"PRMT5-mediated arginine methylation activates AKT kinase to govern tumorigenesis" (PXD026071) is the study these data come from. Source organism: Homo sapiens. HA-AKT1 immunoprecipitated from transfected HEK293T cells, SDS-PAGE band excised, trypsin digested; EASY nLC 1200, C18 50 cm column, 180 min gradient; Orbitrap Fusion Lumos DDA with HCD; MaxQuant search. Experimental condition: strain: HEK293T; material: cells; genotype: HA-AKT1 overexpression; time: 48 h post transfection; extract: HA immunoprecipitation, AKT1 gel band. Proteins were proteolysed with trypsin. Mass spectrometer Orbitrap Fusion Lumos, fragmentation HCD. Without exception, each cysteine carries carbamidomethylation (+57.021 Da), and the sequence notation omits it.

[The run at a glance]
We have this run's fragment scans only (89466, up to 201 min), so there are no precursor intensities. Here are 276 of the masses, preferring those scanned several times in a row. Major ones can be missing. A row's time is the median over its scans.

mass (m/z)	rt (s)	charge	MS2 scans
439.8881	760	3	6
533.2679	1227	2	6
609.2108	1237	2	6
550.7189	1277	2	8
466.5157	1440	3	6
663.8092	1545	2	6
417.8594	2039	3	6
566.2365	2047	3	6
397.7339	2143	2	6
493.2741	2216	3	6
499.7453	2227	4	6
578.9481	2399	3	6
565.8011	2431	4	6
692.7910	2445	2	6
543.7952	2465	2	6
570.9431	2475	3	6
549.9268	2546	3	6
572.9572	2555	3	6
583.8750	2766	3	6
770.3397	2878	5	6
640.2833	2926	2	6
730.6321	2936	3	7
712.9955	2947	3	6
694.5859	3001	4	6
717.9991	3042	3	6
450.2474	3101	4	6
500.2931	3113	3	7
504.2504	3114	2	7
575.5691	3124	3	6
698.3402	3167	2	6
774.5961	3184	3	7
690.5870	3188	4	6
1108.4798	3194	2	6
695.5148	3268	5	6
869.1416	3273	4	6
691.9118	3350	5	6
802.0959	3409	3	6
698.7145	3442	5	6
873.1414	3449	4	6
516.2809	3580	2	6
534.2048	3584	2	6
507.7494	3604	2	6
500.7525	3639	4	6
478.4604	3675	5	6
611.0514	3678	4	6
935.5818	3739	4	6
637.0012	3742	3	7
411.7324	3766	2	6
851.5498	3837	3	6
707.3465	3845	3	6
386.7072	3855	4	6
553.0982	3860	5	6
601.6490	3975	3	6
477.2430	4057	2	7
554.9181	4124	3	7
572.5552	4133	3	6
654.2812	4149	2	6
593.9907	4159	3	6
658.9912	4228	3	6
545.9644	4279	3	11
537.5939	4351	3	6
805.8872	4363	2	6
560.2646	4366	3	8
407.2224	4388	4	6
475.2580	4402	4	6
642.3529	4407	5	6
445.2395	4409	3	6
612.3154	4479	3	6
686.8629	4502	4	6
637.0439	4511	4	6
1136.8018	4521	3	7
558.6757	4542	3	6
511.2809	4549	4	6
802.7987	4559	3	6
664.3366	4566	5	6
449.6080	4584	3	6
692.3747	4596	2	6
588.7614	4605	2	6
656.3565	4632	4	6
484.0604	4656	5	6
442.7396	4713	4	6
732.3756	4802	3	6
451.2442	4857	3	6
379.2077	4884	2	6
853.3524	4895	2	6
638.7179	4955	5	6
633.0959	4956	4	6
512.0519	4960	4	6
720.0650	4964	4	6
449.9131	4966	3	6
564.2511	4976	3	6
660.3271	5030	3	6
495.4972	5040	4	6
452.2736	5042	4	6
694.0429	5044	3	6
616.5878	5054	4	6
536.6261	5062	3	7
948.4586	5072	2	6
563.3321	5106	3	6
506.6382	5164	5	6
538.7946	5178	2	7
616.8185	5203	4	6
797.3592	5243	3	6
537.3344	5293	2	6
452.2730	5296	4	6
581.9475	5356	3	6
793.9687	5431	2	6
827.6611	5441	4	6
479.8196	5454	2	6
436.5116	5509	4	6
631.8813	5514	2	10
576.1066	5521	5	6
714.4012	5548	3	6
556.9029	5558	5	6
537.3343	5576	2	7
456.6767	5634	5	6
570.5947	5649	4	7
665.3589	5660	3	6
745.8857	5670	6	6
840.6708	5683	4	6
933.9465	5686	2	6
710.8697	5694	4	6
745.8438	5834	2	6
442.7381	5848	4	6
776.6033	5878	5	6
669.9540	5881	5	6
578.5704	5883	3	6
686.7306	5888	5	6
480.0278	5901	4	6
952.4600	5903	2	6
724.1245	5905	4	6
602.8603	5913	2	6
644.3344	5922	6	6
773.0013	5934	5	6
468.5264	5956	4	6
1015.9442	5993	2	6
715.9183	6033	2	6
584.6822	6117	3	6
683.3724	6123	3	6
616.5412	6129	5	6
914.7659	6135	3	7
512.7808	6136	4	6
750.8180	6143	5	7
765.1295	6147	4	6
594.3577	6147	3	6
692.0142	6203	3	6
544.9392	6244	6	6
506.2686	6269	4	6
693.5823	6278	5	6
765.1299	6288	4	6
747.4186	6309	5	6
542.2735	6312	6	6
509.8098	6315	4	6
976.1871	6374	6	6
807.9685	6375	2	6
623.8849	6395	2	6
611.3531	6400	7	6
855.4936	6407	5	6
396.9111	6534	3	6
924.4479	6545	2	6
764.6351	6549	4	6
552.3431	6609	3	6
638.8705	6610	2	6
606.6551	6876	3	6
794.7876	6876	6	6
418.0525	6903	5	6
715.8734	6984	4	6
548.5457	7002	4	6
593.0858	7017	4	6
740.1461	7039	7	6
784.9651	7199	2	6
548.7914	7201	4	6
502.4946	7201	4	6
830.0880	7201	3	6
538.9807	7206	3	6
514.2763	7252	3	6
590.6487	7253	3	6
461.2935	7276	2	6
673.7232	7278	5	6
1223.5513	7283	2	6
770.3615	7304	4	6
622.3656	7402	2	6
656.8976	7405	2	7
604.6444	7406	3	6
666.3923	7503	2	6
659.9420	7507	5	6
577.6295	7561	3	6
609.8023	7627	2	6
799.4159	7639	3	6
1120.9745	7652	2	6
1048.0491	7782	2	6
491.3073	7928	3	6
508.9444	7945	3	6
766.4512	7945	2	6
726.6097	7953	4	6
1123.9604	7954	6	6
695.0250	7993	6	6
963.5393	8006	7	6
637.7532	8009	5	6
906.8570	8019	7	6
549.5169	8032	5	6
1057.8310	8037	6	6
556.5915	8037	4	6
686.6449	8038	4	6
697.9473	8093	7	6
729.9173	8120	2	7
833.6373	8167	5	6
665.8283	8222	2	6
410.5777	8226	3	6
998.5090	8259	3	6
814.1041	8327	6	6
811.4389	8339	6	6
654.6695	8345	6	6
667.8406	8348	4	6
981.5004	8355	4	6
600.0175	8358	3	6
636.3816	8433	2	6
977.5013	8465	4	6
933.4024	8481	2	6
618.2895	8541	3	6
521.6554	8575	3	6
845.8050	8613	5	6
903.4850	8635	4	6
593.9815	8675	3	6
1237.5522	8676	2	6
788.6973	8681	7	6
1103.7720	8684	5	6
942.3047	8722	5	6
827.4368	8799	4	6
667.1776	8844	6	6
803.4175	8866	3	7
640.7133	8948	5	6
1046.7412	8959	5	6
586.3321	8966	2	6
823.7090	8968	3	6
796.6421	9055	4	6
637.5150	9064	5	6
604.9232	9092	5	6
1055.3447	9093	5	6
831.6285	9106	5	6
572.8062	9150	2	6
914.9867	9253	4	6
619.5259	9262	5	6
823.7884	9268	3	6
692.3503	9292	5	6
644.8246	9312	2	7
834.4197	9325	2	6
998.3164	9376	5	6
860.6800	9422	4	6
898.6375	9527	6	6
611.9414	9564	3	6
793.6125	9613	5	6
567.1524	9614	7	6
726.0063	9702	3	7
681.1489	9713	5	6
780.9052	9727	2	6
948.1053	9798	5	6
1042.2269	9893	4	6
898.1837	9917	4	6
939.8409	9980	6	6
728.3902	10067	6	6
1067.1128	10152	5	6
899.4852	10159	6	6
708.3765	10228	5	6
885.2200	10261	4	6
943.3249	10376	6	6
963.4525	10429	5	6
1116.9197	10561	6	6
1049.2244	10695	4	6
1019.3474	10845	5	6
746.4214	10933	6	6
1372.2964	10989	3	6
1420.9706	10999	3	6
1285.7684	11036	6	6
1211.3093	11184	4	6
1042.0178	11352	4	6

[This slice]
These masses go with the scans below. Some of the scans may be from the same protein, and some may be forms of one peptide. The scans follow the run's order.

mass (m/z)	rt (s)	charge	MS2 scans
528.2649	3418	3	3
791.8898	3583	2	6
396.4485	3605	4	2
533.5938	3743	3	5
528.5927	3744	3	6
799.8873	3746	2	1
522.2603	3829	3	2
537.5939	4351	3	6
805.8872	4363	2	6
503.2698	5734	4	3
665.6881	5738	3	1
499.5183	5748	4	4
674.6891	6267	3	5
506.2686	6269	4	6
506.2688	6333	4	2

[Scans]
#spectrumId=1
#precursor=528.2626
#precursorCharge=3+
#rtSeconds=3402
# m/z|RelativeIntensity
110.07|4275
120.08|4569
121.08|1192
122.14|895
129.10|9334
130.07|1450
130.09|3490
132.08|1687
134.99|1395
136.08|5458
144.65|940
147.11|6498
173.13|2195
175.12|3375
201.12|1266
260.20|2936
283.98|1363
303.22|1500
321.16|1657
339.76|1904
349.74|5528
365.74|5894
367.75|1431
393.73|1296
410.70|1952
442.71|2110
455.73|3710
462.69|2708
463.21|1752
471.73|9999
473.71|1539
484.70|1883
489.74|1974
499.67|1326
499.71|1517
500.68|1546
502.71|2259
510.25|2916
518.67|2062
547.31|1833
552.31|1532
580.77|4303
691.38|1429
Plausible peptides:
1. HRVTM(+15.99)NEFEYLK, probability 0.75
Fragment annotation: y(1) (147.11) | y(2) (260.20) | y(4) (552.31) | y(7)²⁺ (471.73) | b(5)²⁺ (321.16) | b(7)²⁺ (442.71) | b(9)²⁺ (580.77) | y(1)-H2O (129.10) | y(1)-NH3 (130.09) | y(7)-NH3²⁺ (463.21) | internal-VT-CO (173.13) | internal-VT (201.12) | imm(H) (110.07) | imm(F) (120.08) | imm(Y) (136.08)

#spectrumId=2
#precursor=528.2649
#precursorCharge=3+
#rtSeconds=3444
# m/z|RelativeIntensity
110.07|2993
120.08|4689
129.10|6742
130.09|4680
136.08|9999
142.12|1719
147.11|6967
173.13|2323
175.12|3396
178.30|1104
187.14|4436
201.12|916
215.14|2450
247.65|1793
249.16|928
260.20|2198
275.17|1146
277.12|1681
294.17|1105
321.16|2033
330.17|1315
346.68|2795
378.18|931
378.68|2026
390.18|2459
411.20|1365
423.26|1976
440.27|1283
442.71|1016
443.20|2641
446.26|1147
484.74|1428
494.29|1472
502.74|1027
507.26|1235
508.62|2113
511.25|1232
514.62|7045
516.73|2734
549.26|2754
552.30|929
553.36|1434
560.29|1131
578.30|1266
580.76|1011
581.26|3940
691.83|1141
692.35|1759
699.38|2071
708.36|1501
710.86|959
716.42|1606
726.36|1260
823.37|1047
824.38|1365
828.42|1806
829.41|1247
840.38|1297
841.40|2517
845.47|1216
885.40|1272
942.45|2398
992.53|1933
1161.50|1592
Plausible peptides:
1. HRVTM(+15.99)NEFEYLK, probability 0.99
Fragment annotation: y(1) (147.11) | y(2) (260.20) | y(3) (423.26) | y(4) (552.30) | y(5) (699.38) | y(6) (828.42) | y(7) (942.45) | b(2) (294.17) | b(4) (494.29) | b(4)²⁺ (247.65) | b(5)²⁺ (321.16) | b(6)²⁺ (378.18) | b(7)²⁺ (442.71) | b(9)²⁺ (580.76) | y(1)-H2O (129.10) | y(1)-NH3 (130.09) | imm(H) (110.07) | imm(F) (120.08) | imm(Y) (136.08)

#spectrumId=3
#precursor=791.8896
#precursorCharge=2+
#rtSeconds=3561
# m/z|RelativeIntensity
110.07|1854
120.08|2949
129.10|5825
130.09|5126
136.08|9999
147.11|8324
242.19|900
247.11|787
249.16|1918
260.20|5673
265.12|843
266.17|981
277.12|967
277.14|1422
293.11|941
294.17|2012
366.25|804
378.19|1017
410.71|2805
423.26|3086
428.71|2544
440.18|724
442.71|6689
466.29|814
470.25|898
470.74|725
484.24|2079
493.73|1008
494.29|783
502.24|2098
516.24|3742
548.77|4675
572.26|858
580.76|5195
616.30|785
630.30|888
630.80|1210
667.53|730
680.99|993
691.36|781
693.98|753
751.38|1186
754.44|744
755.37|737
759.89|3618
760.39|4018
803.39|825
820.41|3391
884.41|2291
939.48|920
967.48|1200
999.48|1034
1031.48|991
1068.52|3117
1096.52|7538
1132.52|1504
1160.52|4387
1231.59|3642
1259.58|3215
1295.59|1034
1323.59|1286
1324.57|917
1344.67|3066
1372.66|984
Same neutral mass as scan 2, at another charge, but 2 min later. Shared peaks include that scan's b(2), b(6)²⁺, b(7)²⁺, b(9)²⁺, y(1), y(2) and y(3).
Plausible peptides:
1. HRVTM(+15.99)NEFEYLK, probability 0.99
Fragment annotation: y(1) (147.11) | y(2) (260.20) | y(3) (423.26) | b(2) (294.17) | b(6) (755.37) | b(6)²⁺ (378.19) | b(7) (884.41) | b(7)²⁺ (442.71) | b(8) (1031.48) | b(8)²⁺ (516.24) | b(9) (1160.52) | b(9)²⁺ (580.76) | b(10) (1323.59) | y(1)-H2O (129.10) | y(1)-NH3 (130.09) | y(2)-H2O (242.19) | b(2)-NH3 (277.14) | b(6)-CH4SO (691.36) | b(7)-CH4SO (820.41) | b(8)-CH4SO (967.48) | b(9)-CH4SO (1096.52) | b(10)-CH4SO (1259.58) | b(11)-CH4SO (1372.66) | a(2) (266.17) | a(9) (1132.52) | a(10) (1295.59) | precursor-CH4SO²⁺ (759.89) | internal-EY-CO (265.12) | internal-EY (293.11) | internal-FEY (440.18) | imm(H) (110.07) | imm(F) (120.08) | imm(Y) (136.08) | precursor-CH4SO²⁺ isotope (760.39)

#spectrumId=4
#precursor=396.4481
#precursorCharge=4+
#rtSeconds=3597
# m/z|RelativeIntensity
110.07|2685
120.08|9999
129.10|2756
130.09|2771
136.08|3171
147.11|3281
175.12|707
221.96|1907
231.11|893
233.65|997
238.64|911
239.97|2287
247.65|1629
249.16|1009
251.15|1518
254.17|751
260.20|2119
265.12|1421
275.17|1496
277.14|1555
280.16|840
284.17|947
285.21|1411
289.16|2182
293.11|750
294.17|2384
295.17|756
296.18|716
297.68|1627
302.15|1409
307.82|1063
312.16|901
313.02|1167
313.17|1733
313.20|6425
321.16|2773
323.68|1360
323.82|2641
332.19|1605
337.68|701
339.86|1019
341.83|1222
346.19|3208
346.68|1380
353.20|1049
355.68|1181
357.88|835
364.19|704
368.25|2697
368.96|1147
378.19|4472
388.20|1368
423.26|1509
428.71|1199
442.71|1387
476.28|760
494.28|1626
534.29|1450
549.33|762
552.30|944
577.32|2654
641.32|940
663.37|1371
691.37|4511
The same neutral mass as scan 3, in a different charge state. Shared peaks include that scan's b(2), b(6)²⁺, b(7)²⁺, y(1), y(2) and y(3).
Plausible peptides:
1. HRVTM(+15.99)NEFEYLK, probability 0.99
Fragment annotation: y(1) (147.11) | y(2) (260.20) | y(3) (423.26) | y(4) (552.30) | b(2) (294.17) | b(4) (494.28) | b(4)²⁺ (247.65) | b(5) (641.32) | b(5)²⁺ (321.16) | b(6)²⁺ (378.19) | b(7)²⁺ (442.71) | y(1)-H2O (129.10) | y(1)-NH3 (130.09) | y(4)-H2O (534.29) | b(2)-NH3 (277.14) | b(4)-H2O (476.28) | b(4)-H2O²⁺ (238.64) | b(5)-CH4SO (577.32) | b(6)-CH4SO (691.37) | imm(H) (110.07) | imm(F) (120.08) | imm(Y) (136.08)

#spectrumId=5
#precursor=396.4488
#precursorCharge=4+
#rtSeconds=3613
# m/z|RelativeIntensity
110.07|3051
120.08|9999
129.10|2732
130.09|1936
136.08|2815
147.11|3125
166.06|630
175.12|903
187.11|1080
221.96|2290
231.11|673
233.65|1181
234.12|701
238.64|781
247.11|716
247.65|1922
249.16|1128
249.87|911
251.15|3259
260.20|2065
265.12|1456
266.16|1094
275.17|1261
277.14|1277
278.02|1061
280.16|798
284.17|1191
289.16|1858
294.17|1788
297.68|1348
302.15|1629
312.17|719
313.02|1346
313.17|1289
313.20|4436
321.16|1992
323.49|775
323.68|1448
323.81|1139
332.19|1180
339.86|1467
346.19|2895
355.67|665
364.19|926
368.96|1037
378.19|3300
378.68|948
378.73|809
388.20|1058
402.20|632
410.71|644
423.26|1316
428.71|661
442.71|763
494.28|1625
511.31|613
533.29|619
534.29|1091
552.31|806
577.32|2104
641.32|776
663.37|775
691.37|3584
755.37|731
The same neutral mass as scan 3, in a different charge state. The peaks in common include that scan's b(2), b(6), b(6)²⁺, b(7)²⁺, y(1), y(2) and y(3).
Plausible peptides:
1. HRVTM(+15.99)NEFEYLK, probability 0.99
Fragment annotation: y(1) (147.11) | y(2) (260.20) | y(3) (423.26) | y(4) (552.31) | b(2) (294.17) | b(4) (494.28) | b(4)²⁺ (247.65) | b(5) (641.32) | b(5)²⁺ (321.16) | b(6) (755.37) | b(6)²⁺ (378.19) | b(7)²⁺ (442.71) | y(1)-H2O (129.10) | y(1)-NH3 (130.09) | y(4)-H2O (534.29) | b(2)-NH3 (277.14) | b(4)-H2O²⁺ (238.64) | b(5)-CH4SO (577.32) | b(6)-CH4SO (691.37) | imm(H) (110.07) | imm(F) (120.08) | imm(Y) (136.08)

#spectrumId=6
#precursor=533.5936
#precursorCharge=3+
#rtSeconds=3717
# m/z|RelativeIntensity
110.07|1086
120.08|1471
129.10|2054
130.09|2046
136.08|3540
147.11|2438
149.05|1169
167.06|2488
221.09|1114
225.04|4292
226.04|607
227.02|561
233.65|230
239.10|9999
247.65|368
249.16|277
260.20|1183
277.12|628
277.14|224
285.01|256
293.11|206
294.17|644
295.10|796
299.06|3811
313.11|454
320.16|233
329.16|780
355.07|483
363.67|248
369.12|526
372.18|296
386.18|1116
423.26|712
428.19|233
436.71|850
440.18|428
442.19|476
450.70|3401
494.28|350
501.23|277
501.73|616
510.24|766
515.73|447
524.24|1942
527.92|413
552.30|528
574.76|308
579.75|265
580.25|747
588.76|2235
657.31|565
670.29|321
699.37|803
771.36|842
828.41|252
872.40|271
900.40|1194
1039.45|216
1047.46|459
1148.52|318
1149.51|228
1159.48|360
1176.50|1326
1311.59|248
Against scan 2, the neutral mass is about 15.99 Da heavier. The peaks in common include that scan's b(4), b(4)²⁺, y(1), y(2), y(3), y(4), y(5) and y(6). Shifted by that mass, divided by the ion's charge: scan 2's b(5)²⁺ to 329.16, b(6)²⁺ to 386.18, b(7)²⁺ to 450.70, b(9)²⁺ to 588.76.
Plausible peptides:
1. HRVTM(+31.99)NEFEYLK, probability 0.90
Fragment annotation: y(1) (147.11) | y(2) (260.20) | y(3) (423.26) | y(4) (552.30) | y(5) (699.37) | y(6) (828.41) | b(2) (294.17) | b(4) (494.28) | b(4)²⁺ (247.65) | b(5) (657.31) | b(5)²⁺ (329.16) | b(6) (771.36) | b(6)²⁺ (386.18) | b(7) (900.40) | b(7)²⁺ (450.70) | b(8)²⁺ (524.24) | b(9) (1176.50) | b(9)²⁺ (588.76) | b(10)²⁺ (670.29) | y(1)-H2O (129.10) | y(1)-NH3 (130.09) | b(2)-NH3 (277.14) | b(5)-H2O²⁺ (320.16) | b(7)-NH3²⁺ (442.19) | b(8)-NH3²⁺ (515.73) | b(9)-NH3 (1159.48) | b(9)-H2O²⁺ (579.75) | b(9)-NH3²⁺ (580.25) | a(7) (872.40) | a(9) (1148.52) | precursor-NH3³⁺ (527.92) | internal-EF (277.12) | internal-EY (293.11) | internal-FEY (440.18) | imm(H) (110.07) | imm(F) (120.08) | imm(Y) (136.08)

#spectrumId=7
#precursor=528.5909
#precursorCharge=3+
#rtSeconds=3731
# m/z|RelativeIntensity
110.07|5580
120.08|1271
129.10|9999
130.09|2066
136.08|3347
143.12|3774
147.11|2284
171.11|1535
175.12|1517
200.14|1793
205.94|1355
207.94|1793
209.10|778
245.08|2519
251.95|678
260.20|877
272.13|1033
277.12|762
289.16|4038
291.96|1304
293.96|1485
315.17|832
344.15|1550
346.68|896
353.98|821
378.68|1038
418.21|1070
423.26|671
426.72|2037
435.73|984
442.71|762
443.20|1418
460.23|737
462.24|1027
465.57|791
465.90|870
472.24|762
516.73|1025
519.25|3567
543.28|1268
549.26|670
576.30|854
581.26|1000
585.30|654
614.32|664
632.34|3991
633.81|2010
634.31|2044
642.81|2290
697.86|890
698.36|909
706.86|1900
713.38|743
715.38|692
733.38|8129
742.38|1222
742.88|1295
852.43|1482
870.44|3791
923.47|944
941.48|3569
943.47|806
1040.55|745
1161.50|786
Compared with scan 2, this peptide measures about 0.98 Da heavier. Shared peaks include that scan's y(1), y(2) and y(3). Shifted by that mass, divided by the ion's charge: that scan's b(6)²⁺ to 378.68, b(7)²⁺ to 443.20, b(9)²⁺ to 581.26.
Plausible peptides:
1. HRVTM(+15.99)N(+0.98)EFEYLK, probability 0.70
Fragment annotation: y(1) (147.11) | y(2) (260.20) | y(3) (423.26) | b(6)²⁺ (378.68) | b(7)²⁺ (443.20) | b(8)²⁺ (516.73) | b(9) (1161.50) | b(9)²⁺ (581.26) | y(1)-H2O (129.10) | y(1)-NH3 (130.09) | imm(H) (110.07) | imm(F) (120.08) | imm(Y) (136.08)

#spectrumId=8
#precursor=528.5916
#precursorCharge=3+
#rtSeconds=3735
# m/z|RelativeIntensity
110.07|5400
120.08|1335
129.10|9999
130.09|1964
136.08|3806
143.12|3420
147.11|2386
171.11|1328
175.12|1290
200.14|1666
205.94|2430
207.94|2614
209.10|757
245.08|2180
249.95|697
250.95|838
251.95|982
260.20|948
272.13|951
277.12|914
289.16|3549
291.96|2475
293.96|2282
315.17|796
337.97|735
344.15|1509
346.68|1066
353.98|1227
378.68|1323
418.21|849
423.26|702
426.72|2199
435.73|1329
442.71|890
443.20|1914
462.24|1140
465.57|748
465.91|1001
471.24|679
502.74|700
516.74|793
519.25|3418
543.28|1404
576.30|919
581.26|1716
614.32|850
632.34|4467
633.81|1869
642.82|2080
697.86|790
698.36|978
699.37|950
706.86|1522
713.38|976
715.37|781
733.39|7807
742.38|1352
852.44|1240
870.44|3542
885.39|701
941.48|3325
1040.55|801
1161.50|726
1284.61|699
Against scan 2, the neutral mass is about 0.98 Da heavier. The peaks in common include scan 2's y(1), y(2), y(3) and y(5). Shifted by that mass, divided by the ion's charge: scan 2's b(6)²⁺ to 378.68, b(7)²⁺ to 443.20, b(9)²⁺ to 581.26.
Plausible peptides:
1. HRVTM(+15.99)N(+0.98)EFEYLK, probability 0.90
Fragment annotation: y(1) (147.11) | y(2) (260.20) | y(3) (423.26) | y(5) (699.37) | b(6)²⁺ (378.68) | b(7) (885.39) | b(7)²⁺ (443.20) | b(8)²⁺ (516.74) | b(9) (1161.50) | b(9)²⁺ (581.26) | y(1)-H2O (129.10) | y(1)-NH3 (130.09) | imm(H) (110.07) | imm(F) (120.08) | imm(Y) (136.08)

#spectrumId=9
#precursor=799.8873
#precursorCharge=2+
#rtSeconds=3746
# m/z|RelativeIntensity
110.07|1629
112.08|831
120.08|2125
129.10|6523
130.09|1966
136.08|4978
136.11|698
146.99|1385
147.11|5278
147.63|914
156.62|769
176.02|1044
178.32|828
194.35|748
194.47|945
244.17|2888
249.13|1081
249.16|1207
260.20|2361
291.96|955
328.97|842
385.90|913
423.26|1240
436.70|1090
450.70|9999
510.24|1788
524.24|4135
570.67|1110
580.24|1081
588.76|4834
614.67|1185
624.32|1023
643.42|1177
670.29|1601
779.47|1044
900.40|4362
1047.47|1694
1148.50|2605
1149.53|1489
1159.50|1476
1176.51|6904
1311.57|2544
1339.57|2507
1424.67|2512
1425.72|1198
Plausible peptides:
1. HRVTM(+31.99)NEFEYLK, probability 0.35
Fragment annotation: y(1) (147.11) | y(2) (260.20) | y(3) (423.26) | b(7) (900.40) | b(7)²⁺ (450.70) | b(8) (1047.47) | b(8)²⁺ (524.24) | b(9) (1176.51) | b(9)²⁺ (588.76) | b(10) (1339.57) | b(10)²⁺ (670.29) | y(1)-H2O (129.10) | y(1)-NH3 (130.09) | b(9)-NH3 (1159.50) | b(9)-NH3²⁺ (580.24) | a(10) (1311.57) | imm(H) (110.07) | imm(F) (120.08) | imm(Y) (136.08)

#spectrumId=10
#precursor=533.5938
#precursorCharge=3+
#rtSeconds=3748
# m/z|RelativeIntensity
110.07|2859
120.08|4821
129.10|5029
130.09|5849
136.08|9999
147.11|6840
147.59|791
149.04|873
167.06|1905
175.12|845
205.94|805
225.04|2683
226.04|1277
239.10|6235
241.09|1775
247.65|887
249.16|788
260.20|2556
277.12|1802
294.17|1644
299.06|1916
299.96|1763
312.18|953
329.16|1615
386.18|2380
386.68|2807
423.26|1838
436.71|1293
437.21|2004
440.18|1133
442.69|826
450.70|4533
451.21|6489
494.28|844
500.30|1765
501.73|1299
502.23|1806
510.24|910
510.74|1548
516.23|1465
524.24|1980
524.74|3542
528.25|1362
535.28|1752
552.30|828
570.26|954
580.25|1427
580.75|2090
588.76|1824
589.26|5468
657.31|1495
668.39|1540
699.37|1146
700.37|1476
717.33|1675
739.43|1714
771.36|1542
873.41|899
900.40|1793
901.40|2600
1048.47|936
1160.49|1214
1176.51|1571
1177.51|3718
The same precursor as scan 6. Recurring here: that scan's b(8)²⁺, b(9), b(9)²⁺, y(1), y(2), y(3), y(4) and y(5).
Plausible peptides:
1. HRVTM(+31.99)NEFEYLK, probability 0.90
Fragment annotation: y(1) (147.11) | y(2) (260.20) | y(3) (423.26) | y(4) (552.30) | y(5) (699.37) | b(2) (294.17) | b(2)²⁺ (147.59) | b(4) (494.28) | b(4)²⁺ (247.65) | b(5) (657.31) | b(5)²⁺ (329.16) | b(6) (771.36) | b(6)²⁺ (386.18) | b(7) (900.40) | b(7)²⁺ (450.70) | b(8)²⁺ (524.24) | b(9) (1176.51) | b(9)²⁺ (588.76) | y(1)-H2O (129.10) | y(1)-NH3 (130.09) | y(4)-NH3 (535.28) | b(9)-NH3²⁺ (580.25) | internal-EF (277.12) | internal-FEY (440.18) | imm(H) (110.07) | imm(F) (120.08) | imm(Y) (136.08)

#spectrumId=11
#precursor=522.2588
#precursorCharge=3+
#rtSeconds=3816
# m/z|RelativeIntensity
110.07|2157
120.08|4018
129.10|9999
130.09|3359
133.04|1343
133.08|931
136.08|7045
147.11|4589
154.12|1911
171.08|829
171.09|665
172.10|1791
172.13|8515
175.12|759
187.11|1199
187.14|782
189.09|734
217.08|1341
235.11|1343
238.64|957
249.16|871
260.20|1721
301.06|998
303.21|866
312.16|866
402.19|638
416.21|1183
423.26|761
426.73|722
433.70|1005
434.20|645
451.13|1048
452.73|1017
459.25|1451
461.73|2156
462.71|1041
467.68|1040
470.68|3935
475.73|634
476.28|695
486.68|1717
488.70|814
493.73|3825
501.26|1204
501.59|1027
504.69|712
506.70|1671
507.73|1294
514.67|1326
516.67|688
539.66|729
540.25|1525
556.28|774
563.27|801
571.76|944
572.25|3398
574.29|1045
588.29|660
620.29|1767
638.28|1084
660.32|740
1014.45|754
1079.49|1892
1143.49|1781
Compared with scan 4, the neutral mass is about 18.01 Da lighter. The peaks in common include that scan's y(1), y(2) and y(3). Moved by the same mass, divided by the ion's charge: scan 4's b(4) to 476.28, b(4)²⁺ to 238.64, b(5)²⁺ to 312.16, b(7)²⁺ to 433.70.
Plausible peptides:
1. HRVT(-18.01)M(+15.99)NEFEYLK, probability 0.85
Fragment annotation: y(1) (147.11) | y(2) (260.20) | y(3) (423.26) | b(4) (476.28) | b(4)²⁺ (238.64) | b(5)²⁺ (312.16) | b(7)²⁺ (433.70) | b(9)²⁺ (571.76) | y(1)-H2O (129.10) | y(1)-NH3 (130.09) | b(4)-NH3 (459.25) | imm(H) (110.07) | imm(F) (120.08) | imm(Y) (136.08)

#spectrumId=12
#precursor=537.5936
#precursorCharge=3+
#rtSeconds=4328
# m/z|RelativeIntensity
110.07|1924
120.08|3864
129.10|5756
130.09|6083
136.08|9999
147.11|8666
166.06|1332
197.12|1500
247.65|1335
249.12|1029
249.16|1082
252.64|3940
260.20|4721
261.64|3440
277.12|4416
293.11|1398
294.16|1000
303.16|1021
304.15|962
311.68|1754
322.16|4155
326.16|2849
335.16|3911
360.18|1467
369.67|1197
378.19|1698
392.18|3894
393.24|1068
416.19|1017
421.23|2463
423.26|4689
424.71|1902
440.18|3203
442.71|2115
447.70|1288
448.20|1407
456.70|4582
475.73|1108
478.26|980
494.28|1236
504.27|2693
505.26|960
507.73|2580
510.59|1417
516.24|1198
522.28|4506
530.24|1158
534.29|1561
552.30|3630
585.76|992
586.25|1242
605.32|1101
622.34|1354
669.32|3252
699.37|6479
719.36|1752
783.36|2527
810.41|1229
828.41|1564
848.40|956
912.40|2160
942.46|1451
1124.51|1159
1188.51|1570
Against scan 2, this peptide measures about 27.99 Da heavier. Shared peaks include scan 2's y(1), y(2), y(3), y(4), y(5), y(6) and y(7). Moved by the same mass, divided by the ion's charge: that scan's b(4) to 522.28, b(4)²⁺ to 261.64, b(5)²⁺ to 335.16, b(6)²⁺ to 392.18, b(7)²⁺ to 456.70.
Plausible peptides:
1. (+27.99)-HRVTM(+15.99)NEFEYLK, probability 0.90
Fragment annotation: y(1) (147.11) | y(2) (260.20) | y(3) (423.26) | y(4) (552.30) | y(5) (699.37) | y(6) (828.41) | y(7) (942.46) | b(1) (166.06) | b(2) (322.16) | b(3) (421.23) | b(4) (522.28) | b(4)²⁺ (261.64) | b(5) (669.32) | b(5)²⁺ (335.16) | b(6) (783.36) | b(6)²⁺ (392.18) | b(7) (912.40) | b(7)²⁺ (456.70) | b(8)²⁺ (530.24) | b(9) (1188.51) | y(1)-H2O (129.10) | y(1)-NH3 (130.09) | y(4)-H2O (534.29) | y(6)-H2O (810.41) | b(2)-H2O (304.15) | b(4)-H2O (504.27) | b(4)-H2O²⁺ (252.64) | b(5)-CH4SO (605.32) | b(5)-H2O²⁺ (326.16) | b(6)-CH4SO (719.36) | b(7)-CH4SO (848.40) | b(7)-H2O²⁺ (447.70) | b(7)-NH3²⁺ (448.20) | b(9)-CH4SO (1124.51) | b(9)-H2O²⁺ (585.76) | b(9)-NH3²⁺ (586.25) | a(3) (393.24) | a(4) (494.28) | internal-EF-CO (249.12) | internal-EF (277.12) | internal-EY (293.11) | internal-FEY (440.18) | imm(H) (110.07) | imm(F) (120.08) | imm(Y) (136.08)

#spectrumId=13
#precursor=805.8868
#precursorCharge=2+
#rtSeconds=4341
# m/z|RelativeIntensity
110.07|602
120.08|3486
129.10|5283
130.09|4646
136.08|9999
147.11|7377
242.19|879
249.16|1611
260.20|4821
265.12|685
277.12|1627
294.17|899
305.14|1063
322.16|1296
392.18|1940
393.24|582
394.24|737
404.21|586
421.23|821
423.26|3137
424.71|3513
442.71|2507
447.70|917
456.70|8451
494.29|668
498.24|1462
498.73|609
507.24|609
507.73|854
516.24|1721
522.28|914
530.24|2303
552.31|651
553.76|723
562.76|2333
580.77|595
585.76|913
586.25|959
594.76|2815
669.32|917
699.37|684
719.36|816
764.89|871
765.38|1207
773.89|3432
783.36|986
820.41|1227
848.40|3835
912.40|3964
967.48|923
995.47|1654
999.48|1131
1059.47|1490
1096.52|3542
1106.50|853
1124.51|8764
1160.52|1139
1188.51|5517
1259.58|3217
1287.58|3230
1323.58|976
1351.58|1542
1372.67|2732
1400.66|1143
The same neutral mass as scan 12, in a different charge state and at about the same time. Shared peaks include that scan's b(7)²⁺, b(8)²⁺, b(9), y(1), y(2), y(3), y(4) and y(5).
Plausible peptides:
1. (+27.99)-HRVTM(+15.99)NEFEYLK, probability 0.85
Fragment annotation: y(1) (147.11) | y(2) (260.20) | y(3) (423.26) | y(4) (552.31) | y(5) (699.37) | b(2) (322.16) | b(3) (421.23) | b(4) (522.28) | b(5) (669.32) | b(6) (783.36) | b(6)²⁺ (392.18) | b(7) (912.40) | b(7)²⁺ (456.70) | b(8) (1059.47) | b(8)²⁺ (530.24) | b(9) (1188.51) | b(9)²⁺ (594.76) | b(10) (1351.58) | y(1)-H2O (129.10) | y(1)-NH3 (130.09) | y(2)-H2O (242.19) | b(2)-NH3 (305.14) | b(3)-NH3 (404.21) | b(6)-CH4SO (719.36) | b(7)-CH4SO (848.40) | b(7)-H2O²⁺ (447.70) | b(8)-CH4SO (995.47) | b(9)-CH4SO (1124.51) | b(9)-H2O²⁺ (585.76) | b(9)-NH3²⁺ (586.25) | b(10)-CH4SO (1287.58) | b(11)-CH4SO (1400.66) | a(2) (294.17) | a(3) (393.24) | a(4) (494.29) | a(9) (1160.52) | a(10) (1323.58) | precursor-CH4SO²⁺ (773.89) | internal-EF (277.12) | imm(H) (110.07) | imm(F) (120.08) | imm(Y) (136.08)

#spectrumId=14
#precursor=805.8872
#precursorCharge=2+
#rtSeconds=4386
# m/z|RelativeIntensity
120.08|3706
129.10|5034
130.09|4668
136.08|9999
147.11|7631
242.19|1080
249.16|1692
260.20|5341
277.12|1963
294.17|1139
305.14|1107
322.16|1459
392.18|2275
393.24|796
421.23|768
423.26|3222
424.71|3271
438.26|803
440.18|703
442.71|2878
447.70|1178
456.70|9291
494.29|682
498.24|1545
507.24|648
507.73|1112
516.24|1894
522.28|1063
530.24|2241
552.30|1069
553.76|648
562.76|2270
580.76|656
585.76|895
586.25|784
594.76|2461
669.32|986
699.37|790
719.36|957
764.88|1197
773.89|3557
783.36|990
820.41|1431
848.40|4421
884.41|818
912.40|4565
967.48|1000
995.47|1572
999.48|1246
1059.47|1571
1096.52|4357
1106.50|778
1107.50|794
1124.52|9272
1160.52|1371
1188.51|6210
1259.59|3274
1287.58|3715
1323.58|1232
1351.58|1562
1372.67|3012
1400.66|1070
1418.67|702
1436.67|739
The same precursor as scan 13. The peaks in common include scan 13's b(9), b(9)²⁺, b(10), y(1), y(2), y(3), y(4) and y(5).
Plausible peptides:
1. (+27.99)-HRVTM(+15.99)NEFEYLK, probability 0.85
Fragment annotation: y(1) (147.11) | y(2) (260.20) | y(3) (423.26) | y(4) (552.30) | y(5) (699.37) | b(2) (322.16) | b(3) (421.23) | b(4) (522.28) | b(5) (669.32) | b(6) (783.36) | b(6)²⁺ (392.18) | b(7) (912.40) | b(7)²⁺ (456.70) | b(8) (1059.47) | b(8)²⁺ (530.24) | b(9) (1188.51) | b(9)²⁺ (594.76) | b(10) (1351.58) | y(1)-H2O (129.10) | y(1)-NH3 (130.09) | y(2)-H2O (242.19) | b(2)-NH3 (305.14) | b(6)-CH4SO (719.36) | b(7)-CH4SO (848.40) | b(7)-H2O²⁺ (447.70) | b(8)-CH4SO (995.47) | b(9)-CH4SO (1124.52) | b(9)-H2O²⁺ (585.76) | b(9)-NH3²⁺ (586.25) | b(10)-CH4SO (1287.58) | b(11)-CH4SO (1400.66) | a(2) (294.17) | a(3) (393.24) | a(4) (494.29) | a(7) (884.41) | a(9) (1160.52) | a(10) (1323.58) | precursor-CH4SO²⁺ (773.89) | internal-EF (277.12) | internal-FEY (440.18) | imm(F) (120.08) | imm(Y) (136.08)

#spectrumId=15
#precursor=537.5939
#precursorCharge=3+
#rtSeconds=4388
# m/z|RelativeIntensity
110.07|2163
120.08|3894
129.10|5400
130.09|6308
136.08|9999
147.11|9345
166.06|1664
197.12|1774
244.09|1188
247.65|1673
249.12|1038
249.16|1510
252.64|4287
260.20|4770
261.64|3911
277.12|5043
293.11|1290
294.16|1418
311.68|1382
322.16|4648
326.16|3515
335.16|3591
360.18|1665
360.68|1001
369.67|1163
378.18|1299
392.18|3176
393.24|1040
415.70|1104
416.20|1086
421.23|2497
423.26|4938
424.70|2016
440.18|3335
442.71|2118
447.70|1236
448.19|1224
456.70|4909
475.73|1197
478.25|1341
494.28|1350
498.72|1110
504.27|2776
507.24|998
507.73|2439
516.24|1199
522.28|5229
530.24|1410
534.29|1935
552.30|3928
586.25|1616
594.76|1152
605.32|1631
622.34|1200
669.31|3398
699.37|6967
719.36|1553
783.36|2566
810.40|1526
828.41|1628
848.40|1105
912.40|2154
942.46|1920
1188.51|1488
The same neutral mass as scan 14, in a different charge state and at about the same time. Recurring here: scan 14's b(8)²⁺, b(9), b(9)²⁺, y(1), y(2), y(3), y(4) and y(5).
Plausible peptides:
1. (+27.99)-HRVTM(+15.99)NEFEYLK, probability 0.90
Fragment annotation: y(1) (147.11) | y(2) (260.20) | y(3) (423.26) | y(4) (552.30) | y(5) (699.37) | y(6) (828.41) | y(7) (942.46) | b(1) (166.06) | b(2) (322.16) | b(3) (421.23) | b(4) (522.28) | b(4)²⁺ (261.64) | b(5) (669.31) | b(5)²⁺ (335.16) | b(6) (783.36) | b(6)²⁺ (392.18) | b(7) (912.40) | b(7)²⁺ (456.70) | b(8)²⁺ (530.24) | b(9) (1188.51) | b(9)²⁺ (594.76) | y(1)-H2O (129.10) | y(1)-NH3 (130.09) | y(4)-H2O (534.29) | y(6)-H2O (810.40) | b(4)-H2O (504.27) | b(4)-H2O²⁺ (252.64) | b(5)-CH4SO (605.32) | b(5)-H2O²⁺ (326.16) | b(6)-CH4SO (719.36) | b(7)-CH4SO (848.40) | b(7)-H2O²⁺ (447.70) | b(7)-NH3²⁺ (448.19) | b(9)-NH3²⁺ (586.25) | a(3) (393.24) | a(4) (494.28) | internal-NE (244.09) | internal-EF-CO (249.12) | internal-EF (277.12) | internal-EY (293.11) | internal-FEY (440.18) | imm(H) (110.07) | imm(F) (120.08) | imm(Y) (136.08)

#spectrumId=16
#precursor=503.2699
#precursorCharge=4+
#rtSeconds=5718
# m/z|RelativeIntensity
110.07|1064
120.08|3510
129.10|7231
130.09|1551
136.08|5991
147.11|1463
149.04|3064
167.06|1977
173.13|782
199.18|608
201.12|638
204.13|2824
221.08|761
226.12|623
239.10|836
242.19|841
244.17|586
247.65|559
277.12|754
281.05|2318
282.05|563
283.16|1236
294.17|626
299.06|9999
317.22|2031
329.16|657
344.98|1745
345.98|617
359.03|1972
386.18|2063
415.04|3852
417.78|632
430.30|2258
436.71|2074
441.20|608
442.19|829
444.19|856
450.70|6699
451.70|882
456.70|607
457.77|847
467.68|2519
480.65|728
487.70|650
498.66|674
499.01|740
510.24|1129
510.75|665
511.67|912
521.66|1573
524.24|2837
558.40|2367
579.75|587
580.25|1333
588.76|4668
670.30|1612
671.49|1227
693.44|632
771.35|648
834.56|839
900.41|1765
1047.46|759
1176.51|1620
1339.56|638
Relative to scan 10, this peptide measures about 411.29 Da heavier. Shared peaks include scan 10's b(6), b(6)²⁺, b(7), b(7)²⁺, b(8)²⁺, b(9), b(9)²⁺ and y(1). Shifted by that mass: that scan's y(2) to 671.49 (y(6) here), y(3) to 834.56 (y(7) here).
Plausible peptides:
1. HRVTM(+31.99)NEFEYLKLLGK, probability 0.90
Fragment annotation: y(1) (147.11) | y(2) (204.13) | y(3) (317.22) | y(4) (430.30) | y(5) (558.40) | y(6) (671.49) | y(7) (834.56) | y(7)²⁺ (417.78) | b(2) (294.17) | b(4)²⁺ (247.65) | b(5)²⁺ (329.16) | b(6) (771.35) | b(6)²⁺ (386.18) | b(7) (900.41) | b(7)²⁺ (450.70) | b(8) (1047.46) | b(8)²⁺ (524.24) | b(9) (1176.51) | b(9)²⁺ (588.76) | b(10) (1339.56) | b(10)²⁺ (670.30) | y(1)-H2O (129.10) | y(1)-NH3 (130.09) | b(7)-NH3²⁺ (442.19) | b(9)-H2O²⁺ (579.75) | b(9)-NH3²⁺ (580.25) | precursor-NH3⁴⁺ (499.01) | internal-VT-CO (173.13) | internal-VT (201.12) | internal-LK (242.19) | internal-EF (277.12) | imm(H) (110.07) | imm(F) (120.08) | imm(Y) (136.08)

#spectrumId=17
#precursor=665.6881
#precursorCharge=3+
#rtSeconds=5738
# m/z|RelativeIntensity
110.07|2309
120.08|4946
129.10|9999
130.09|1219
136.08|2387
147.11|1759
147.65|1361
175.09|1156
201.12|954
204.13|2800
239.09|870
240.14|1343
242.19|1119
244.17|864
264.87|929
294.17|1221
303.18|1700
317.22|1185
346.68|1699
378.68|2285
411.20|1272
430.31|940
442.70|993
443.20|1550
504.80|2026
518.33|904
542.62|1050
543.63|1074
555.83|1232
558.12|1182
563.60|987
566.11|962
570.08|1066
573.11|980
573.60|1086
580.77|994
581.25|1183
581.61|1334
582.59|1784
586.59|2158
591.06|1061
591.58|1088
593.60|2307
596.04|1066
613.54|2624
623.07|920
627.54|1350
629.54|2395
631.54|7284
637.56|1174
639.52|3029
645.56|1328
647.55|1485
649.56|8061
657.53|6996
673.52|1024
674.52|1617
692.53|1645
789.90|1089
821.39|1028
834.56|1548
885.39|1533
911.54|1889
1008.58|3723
Against scan 8, the neutral mass is about 411.29 Da heavier. Shared peaks include that scan's b(6)²⁺, b(7), b(7)²⁺, b(9)²⁺ and y(1). Shifted by that mass: scan 8's y(3) to 834.56 (y(7) here).
Plausible peptides:
1. HRVTM(+15.99)N(+0.98)EFEYLKLLGK, probability 0.95
Fragment annotation: y(1) (147.11) | y(2) (204.13) | y(3) (317.22) | y(4) (430.31) | y(7) (834.56) | y(9)²⁺ (555.83) | b(2) (294.17) | b(6)²⁺ (378.68) | b(7) (885.39) | b(7)²⁺ (443.20) | b(9)²⁺ (581.25) | y(1)-H2O (129.10) | y(1)-NH3 (130.09) | b(7)-CH4SO (821.39) | imm(H) (110.07) | imm(F) (120.08) | imm(Y) (136.08)

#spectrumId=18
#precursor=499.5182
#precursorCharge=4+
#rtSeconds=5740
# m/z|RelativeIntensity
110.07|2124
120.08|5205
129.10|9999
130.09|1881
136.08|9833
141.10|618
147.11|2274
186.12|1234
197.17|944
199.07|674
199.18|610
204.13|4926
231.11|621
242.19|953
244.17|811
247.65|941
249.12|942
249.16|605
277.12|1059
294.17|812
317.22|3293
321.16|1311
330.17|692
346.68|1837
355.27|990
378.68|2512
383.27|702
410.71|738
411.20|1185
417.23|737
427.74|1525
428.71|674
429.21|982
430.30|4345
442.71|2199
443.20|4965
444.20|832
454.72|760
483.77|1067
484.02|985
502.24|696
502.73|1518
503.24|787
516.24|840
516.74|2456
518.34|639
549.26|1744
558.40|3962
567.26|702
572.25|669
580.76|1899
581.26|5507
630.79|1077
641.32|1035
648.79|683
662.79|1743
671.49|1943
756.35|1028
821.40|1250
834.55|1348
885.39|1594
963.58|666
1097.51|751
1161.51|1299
The same neutral mass as scan 17, at another charge and at about the same time. Shared peaks include scan 17's b(7), b(7)²⁺, b(9)²⁺, y(1), y(2), y(3), y(4) and y(7).
Plausible peptides:
1. HRVTM(+15.99)N(+0.98)EFEYLKLLGK, probability 0.99
Fragment annotation: y(1) (147.11) | y(2) (204.13) | y(3) (317.22) | y(4) (430.30) | y(5) (558.40) | y(6) (671.49) | y(7) (834.55) | y(8) (963.58) | b(2) (294.17) | b(4)²⁺ (247.65) | b(5) (641.32) | b(5)²⁺ (321.16) | b(6) (756.35) | b(6)²⁺ (378.68) | b(7) (885.39) | b(7)²⁺ (443.20) | b(8)²⁺ (516.74) | b(9) (1161.51) | b(9)²⁺ (581.26) | b(10)²⁺ (662.79) | y(1)-H2O (129.10) | y(1)-NH3 (130.09) | y(2)-H2O (186.12) | b(7)-CH4SO (821.40) | b(9)-CH4SO (1097.51) | b(9)-H2O²⁺ (572.25) | internal-LK (242.19) | internal-EF-CO (249.12) | internal-EF (277.12) | internal-LKL (355.27) | internal-YLKL (518.34) | imm(H) (110.07) | imm(F) (120.08) | imm(Y) (136.08)

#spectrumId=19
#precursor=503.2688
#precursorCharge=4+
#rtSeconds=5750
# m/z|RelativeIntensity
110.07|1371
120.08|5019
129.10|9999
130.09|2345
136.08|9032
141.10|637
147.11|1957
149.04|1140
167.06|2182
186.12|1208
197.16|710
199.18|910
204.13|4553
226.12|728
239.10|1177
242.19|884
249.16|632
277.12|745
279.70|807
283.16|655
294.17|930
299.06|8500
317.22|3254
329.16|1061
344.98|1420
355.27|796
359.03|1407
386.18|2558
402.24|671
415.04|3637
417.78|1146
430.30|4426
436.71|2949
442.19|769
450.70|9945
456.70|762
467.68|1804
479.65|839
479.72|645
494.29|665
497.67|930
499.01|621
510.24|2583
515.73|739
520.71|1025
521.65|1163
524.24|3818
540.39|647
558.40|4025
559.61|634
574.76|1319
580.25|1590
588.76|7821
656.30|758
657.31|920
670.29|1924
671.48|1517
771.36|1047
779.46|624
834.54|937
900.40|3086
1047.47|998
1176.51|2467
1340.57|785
Same precursor as scan 16. The peaks in common include scan 16's y(1), y(2), y(3), y(4), y(5), y(6), y(7) and y(7)²⁺.
Plausible peptides:
1. HRVTM(+31.99)NEFEYLKLLGK, probability 0.90
Fragment annotation: y(1) (147.11) | y(2) (204.13) | y(3) (317.22) | y(4) (430.30) | y(5) (558.40) | y(5)²⁺ (279.70) | y(6) (671.48) | y(7) (834.54) | y(7)²⁺ (417.78) | b(2) (294.17) | b(4) (494.29) | b(5) (657.31) | b(5)²⁺ (329.16) | b(6) (771.36) | b(6)²⁺ (386.18) | b(7) (900.40) | b(7)²⁺ (450.70) | b(8) (1047.47) | b(8)²⁺ (524.24) | b(9) (1176.51) | b(9)²⁺ (588.76) | b(10)²⁺ (670.29) | y(1)-H2O (129.10) | y(1)-NH3 (130.09) | y(2)-H2O (186.12) | b(7)-NH3²⁺ (442.19) | b(8)-NH3²⁺ (515.73) | b(9)-NH3²⁺ (580.25) | precursor-NH3⁴⁺ (499.01) | internal-LK (242.19) | internal-EF (277.12) | internal-LKL (355.27) | imm(H) (110.07) | imm(F) (120.08) | imm(Y) (136.08)

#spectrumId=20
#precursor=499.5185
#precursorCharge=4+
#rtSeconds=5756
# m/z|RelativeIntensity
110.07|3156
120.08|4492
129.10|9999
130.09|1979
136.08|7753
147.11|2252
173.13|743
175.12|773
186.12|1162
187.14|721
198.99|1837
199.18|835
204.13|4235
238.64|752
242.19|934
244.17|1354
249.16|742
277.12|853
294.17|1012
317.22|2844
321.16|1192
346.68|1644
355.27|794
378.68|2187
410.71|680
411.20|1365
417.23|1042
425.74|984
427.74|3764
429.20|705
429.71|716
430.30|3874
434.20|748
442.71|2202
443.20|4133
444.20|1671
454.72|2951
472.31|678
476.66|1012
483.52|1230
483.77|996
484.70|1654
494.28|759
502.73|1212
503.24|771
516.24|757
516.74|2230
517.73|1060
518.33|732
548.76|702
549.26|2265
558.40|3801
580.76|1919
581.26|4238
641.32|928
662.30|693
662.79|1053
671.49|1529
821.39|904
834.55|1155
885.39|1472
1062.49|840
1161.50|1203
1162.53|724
The same precursor as scan 18 and at about the same time. Shared peaks include that scan's b(10)²⁺, y(1), y(2), y(3), y(4), y(5), y(6) and y(7).
Plausible peptides:
1. HRVTM(+15.99)N(+0.98)EFEYLKLLGK, probability 0.99
Fragment annotation: y(1) (147.11) | y(2) (204.13) | y(3) (317.22) | y(4) (430.30) | y(5) (558.40) | y(6) (671.49) | y(7) (834.55) | b(2) (294.17) | b(4) (494.28) | b(5) (641.32) | b(5)²⁺ (321.16) | b(6)²⁺ (378.68) | b(7) (885.39) | b(7)²⁺ (443.20) | b(8)²⁺ (516.74) | b(9) (1161.50) | b(9)²⁺ (581.26) | b(10)²⁺ (662.79) | y(1)-H2O (129.10) | y(1)-NH3 (130.09) | y(2)-H2O (186.12) | b(4)-H2O²⁺ (238.64) | b(7)-CH4SO (821.39) | precursor-CH4SO⁴⁺ (483.52) | internal-LK (242.19) | internal-EF (277.12) | internal-LKL (355.27) | internal-YLKL (518.33) | imm(H) (110.07) | imm(F) (120.08) | imm(Y) (136.08) | precursor-CH4SO⁴⁺ isotope (483.77)

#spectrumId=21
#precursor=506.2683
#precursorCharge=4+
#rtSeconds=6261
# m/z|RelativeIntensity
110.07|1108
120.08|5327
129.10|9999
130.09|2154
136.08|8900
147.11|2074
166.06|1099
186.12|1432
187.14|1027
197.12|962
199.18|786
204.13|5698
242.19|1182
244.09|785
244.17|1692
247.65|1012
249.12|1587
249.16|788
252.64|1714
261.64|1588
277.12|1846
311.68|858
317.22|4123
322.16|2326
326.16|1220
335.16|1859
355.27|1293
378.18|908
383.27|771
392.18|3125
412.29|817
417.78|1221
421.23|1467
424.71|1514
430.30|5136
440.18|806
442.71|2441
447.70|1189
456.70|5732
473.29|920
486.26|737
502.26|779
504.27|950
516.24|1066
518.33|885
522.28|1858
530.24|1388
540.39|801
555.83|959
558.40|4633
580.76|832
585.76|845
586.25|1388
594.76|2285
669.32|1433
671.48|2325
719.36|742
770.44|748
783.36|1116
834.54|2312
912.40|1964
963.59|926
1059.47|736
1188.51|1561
Against scan 15, the neutral mass is about 411.28 Da heavier. Shared peaks include scan 15's b(6), b(6)²⁺, b(7), b(7)²⁺, b(8)²⁺, b(9), b(9)²⁺ and y(1). Moved by the same mass: that scan's y(2) to 671.48 (y(6) here), y(3) to 834.54 (y(7) here), y(4) to 963.59 (y(8) here).
Plausible peptides:
1. (+27.99)-HRVTM(+15.99)NEFEYLKLLGK, probability 0.90
Fragment annotation: y(1) (147.11) | y(2) (204.13) | y(3) (317.22) | y(4) (430.30) | y(5) (558.40) | y(6) (671.48) | y(7) (834.54) | y(7)²⁺ (417.78) | y(8) (963.59) | y(9)²⁺ (555.83) | b(1) (166.06) | b(2) (322.16) | b(3) (421.23) | b(4) (522.28) | b(4)²⁺ (261.64) | b(5) (669.32) | b(5)²⁺ (335.16) | b(6) (783.36) | b(6)²⁺ (392.18) | b(7) (912.40) | b(7)²⁺ (456.70) | b(8) (1059.47) | b(8)²⁺ (530.24) | b(9) (1188.51) | b(9)²⁺ (594.76) | y(1)-H2O (129.10) | y(1)-NH3 (130.09) | y(2)-H2O (186.12) | y(4)-H2O (412.29) | y(8)-H2O²⁺ (473.29) | b(4)-H2O (504.27) | b(4)-H2O²⁺ (252.64) | b(5)-H2O²⁺ (326.16) | b(6)-CH4SO (719.36) | b(7)-H2O²⁺ (447.70) | b(9)-H2O²⁺ (585.76) | b(9)-NH3²⁺ (586.25) | internal-LK (242.19) | internal-NE (244.09) | internal-EF-CO (249.12) | internal-EF (277.12) | internal-LKL (355.27) | internal-FEY (440.18) | internal-YLKL (518.33) | imm(H) (110.07) | imm(F) (120.08) | imm(Y) (136.08)

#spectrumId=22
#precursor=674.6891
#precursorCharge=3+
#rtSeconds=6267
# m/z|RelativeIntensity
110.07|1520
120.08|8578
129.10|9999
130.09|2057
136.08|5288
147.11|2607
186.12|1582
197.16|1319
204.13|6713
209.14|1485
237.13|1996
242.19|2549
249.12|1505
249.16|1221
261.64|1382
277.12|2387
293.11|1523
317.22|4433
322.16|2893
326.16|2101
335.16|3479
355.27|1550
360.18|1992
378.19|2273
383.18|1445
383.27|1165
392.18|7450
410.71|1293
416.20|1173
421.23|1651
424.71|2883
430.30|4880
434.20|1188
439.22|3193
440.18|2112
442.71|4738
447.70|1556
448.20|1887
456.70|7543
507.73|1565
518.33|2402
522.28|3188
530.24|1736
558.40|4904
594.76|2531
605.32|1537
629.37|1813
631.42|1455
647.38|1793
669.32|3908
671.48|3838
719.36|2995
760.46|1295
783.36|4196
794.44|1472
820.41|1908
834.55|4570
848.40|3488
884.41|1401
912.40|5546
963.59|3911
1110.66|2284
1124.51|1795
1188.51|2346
Same neutral mass as scan 21, at another charge and at about the same time. Shared peaks include scan 21's y(1), y(2), y(3), y(4), y(5), y(6), y(7) and y(8).
Plausible peptides:
1. (+27.99)-HRVTM(+15.99)NEFEYLKLLGK, probability 0.85
Fragment annotation: y(1) (147.11) | y(2) (204.13) | y(3) (317.22) | y(4) (430.30) | y(5) (558.40) | y(6) (671.48) | y(7) (834.55) | y(8) (963.59) | y(9) (1110.66) | b(2) (322.16) | b(3) (421.23) | b(4) (522.28) | b(4)²⁺ (261.64) | b(5) (669.32) | b(5)²⁺ (335.16) | b(6) (783.36) | b(6)²⁺ (392.18) | b(7) (912.40) | b(7)²⁺ (456.70) | b(8)²⁺ (530.24) | b(9) (1188.51) | b(9)²⁺ (594.76) | y(1)-H2O (129.10) | y(1)-NH3 (130.09) | y(2)-H2O (186.12) | b(5)-CH4SO (605.32) | b(5)-H2O²⁺ (326.16) | b(6)-CH4SO (719.36) | b(6)-H2O²⁺ (383.18) | b(7)-CH4SO (848.40) | b(7)-H2O²⁺ (447.70) | b(7)-NH3²⁺ (448.20) | b(9)-CH4SO (1124.51) | a(7) (884.41) | internal-LK (242.19) | internal-EF-CO (249.12) | internal-EF (277.12) | internal-EY (293.11) | internal-LKL (355.27) | internal-FEY (440.18) | internal-YLKL (518.33) | imm(H) (110.07) | imm(F) (120.08) | imm(Y) (136.08)

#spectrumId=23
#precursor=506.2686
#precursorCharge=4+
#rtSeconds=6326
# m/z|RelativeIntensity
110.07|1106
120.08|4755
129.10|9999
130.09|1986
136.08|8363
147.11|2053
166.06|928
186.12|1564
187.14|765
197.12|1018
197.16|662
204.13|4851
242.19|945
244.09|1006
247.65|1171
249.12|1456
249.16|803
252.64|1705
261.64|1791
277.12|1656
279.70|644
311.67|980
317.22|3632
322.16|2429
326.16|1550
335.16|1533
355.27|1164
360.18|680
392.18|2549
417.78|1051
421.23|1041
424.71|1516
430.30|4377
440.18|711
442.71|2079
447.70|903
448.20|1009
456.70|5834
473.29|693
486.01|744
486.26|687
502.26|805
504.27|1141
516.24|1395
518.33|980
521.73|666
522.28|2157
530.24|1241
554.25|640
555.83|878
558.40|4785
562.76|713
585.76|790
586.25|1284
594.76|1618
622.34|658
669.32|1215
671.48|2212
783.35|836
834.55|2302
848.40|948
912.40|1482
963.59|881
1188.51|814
The same neutral mass as scan 22, at another charge. Recurring here: scan 22's y(1), y(2), y(3), y(4), y(5), y(6), y(7) and y(8).
Plausible peptides:
1. (+27.99)-HRVTM(+15.99)NEFEYLKLLGK, probability 0.90
Fragment annotation: y(1) (147.11) | y(2) (204.13) | y(3) (317.22) | y(4) (430.30) | y(5) (558.40) | y(5)²⁺ (279.70) | y(6) (671.48) | y(7) (834.55) | y(7)²⁺ (417.78) | y(8) (963.59) | y(9)²⁺ (555.83) | b(1) (166.06) | b(2) (322.16) | b(3) (421.23) | b(4) (522.28) | b(4)²⁺ (261.64) | b(5) (669.32) | b(5)²⁺ (335.16) | b(6) (783.35) | b(6)²⁺ (392.18) | b(7) (912.40) | b(7)²⁺ (456.70) | b(8)²⁺ (530.24) | b(9) (1188.51) | b(9)²⁺ (594.76) | y(1)-H2O (129.10) | y(1)-NH3 (130.09) | y(2)-H2O (186.12) | y(8)-H2O²⁺ (473.29) | b(4)-H2O (504.27) | b(4)-H2O²⁺ (252.64) | b(5)-H2O²⁺ (326.16) | b(7)-CH4SO (848.40) | b(7)-H2O²⁺ (447.70) | b(9)-H2O²⁺ (585.76) | b(9)-NH3²⁺ (586.25) | internal-LK (242.19) | internal-NE (244.09) | internal-EF-CO (249.12) | internal-EF (277.12) | internal-LKL (355.27) | internal-FEY (440.18) | internal-YLKL (518.33) | imm(H) (110.07) | imm(F) (120.08) | imm(Y) (136.08) | b(7)-H2O²⁺ isotope (448.20)

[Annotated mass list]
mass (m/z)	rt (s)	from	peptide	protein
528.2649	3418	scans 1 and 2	HRVTM(+15.99)NEFEYLK	AKT1
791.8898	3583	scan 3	HRVTM(+15.99)NEFEYLK	AKT1
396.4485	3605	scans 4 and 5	HRVTM(+15.99)NEFEYLK	AKT1
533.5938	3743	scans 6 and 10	HRVTM(+31.99)NEFEYLK	AKT1
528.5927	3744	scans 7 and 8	HRVTM(+15.99)N(+0.98)EFEYLK	AKT1
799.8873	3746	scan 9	HRVTM(+31.99)NEFEYLK (only a guess)	AKT1, if the peptide is right
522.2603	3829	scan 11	HRVT(-18.01)M(+15.99)NEFEYLK	AKT1
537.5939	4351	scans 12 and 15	(+27.99)-HRVTM(+15.99)NEFEYLK	AKT1
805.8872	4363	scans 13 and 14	(+27.99)-HRVTM(+15.99)NEFEYLK	AKT1
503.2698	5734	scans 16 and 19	HRVTM(+31.99)NEFEYLKLLGK	AKT1
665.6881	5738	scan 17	HRVTM(+15.99)N(+0.98)EFEYLKLLGK	AKT1
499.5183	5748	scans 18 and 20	HRVTM(+15.99)N(+0.98)EFEYLKLLGK	AKT1
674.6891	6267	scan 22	(+27.99)-HRVTM(+15.99)NEFEYLKLLGK	AKT1
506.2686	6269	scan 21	(+27.99)-HRVTM(+15.99)NEFEYLKLLGK	AKT1
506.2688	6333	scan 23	(+27.99)-HRVTM(+15.99)NEFEYLKLLGK	AKT1

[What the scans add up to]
- Scans 2, 3, 4, 5, 6, 8, 10, 11, 12, 13, 14, 15, 16, 17, 18, 19, 20, 21, 22 and 23: 2 peptides of RAC-alpha serine/threonine-protein kinase (AKT1, P31749). These scans cover residues 143-158 of its 480 residues. Scans 1, 7 and 9 may belong here too.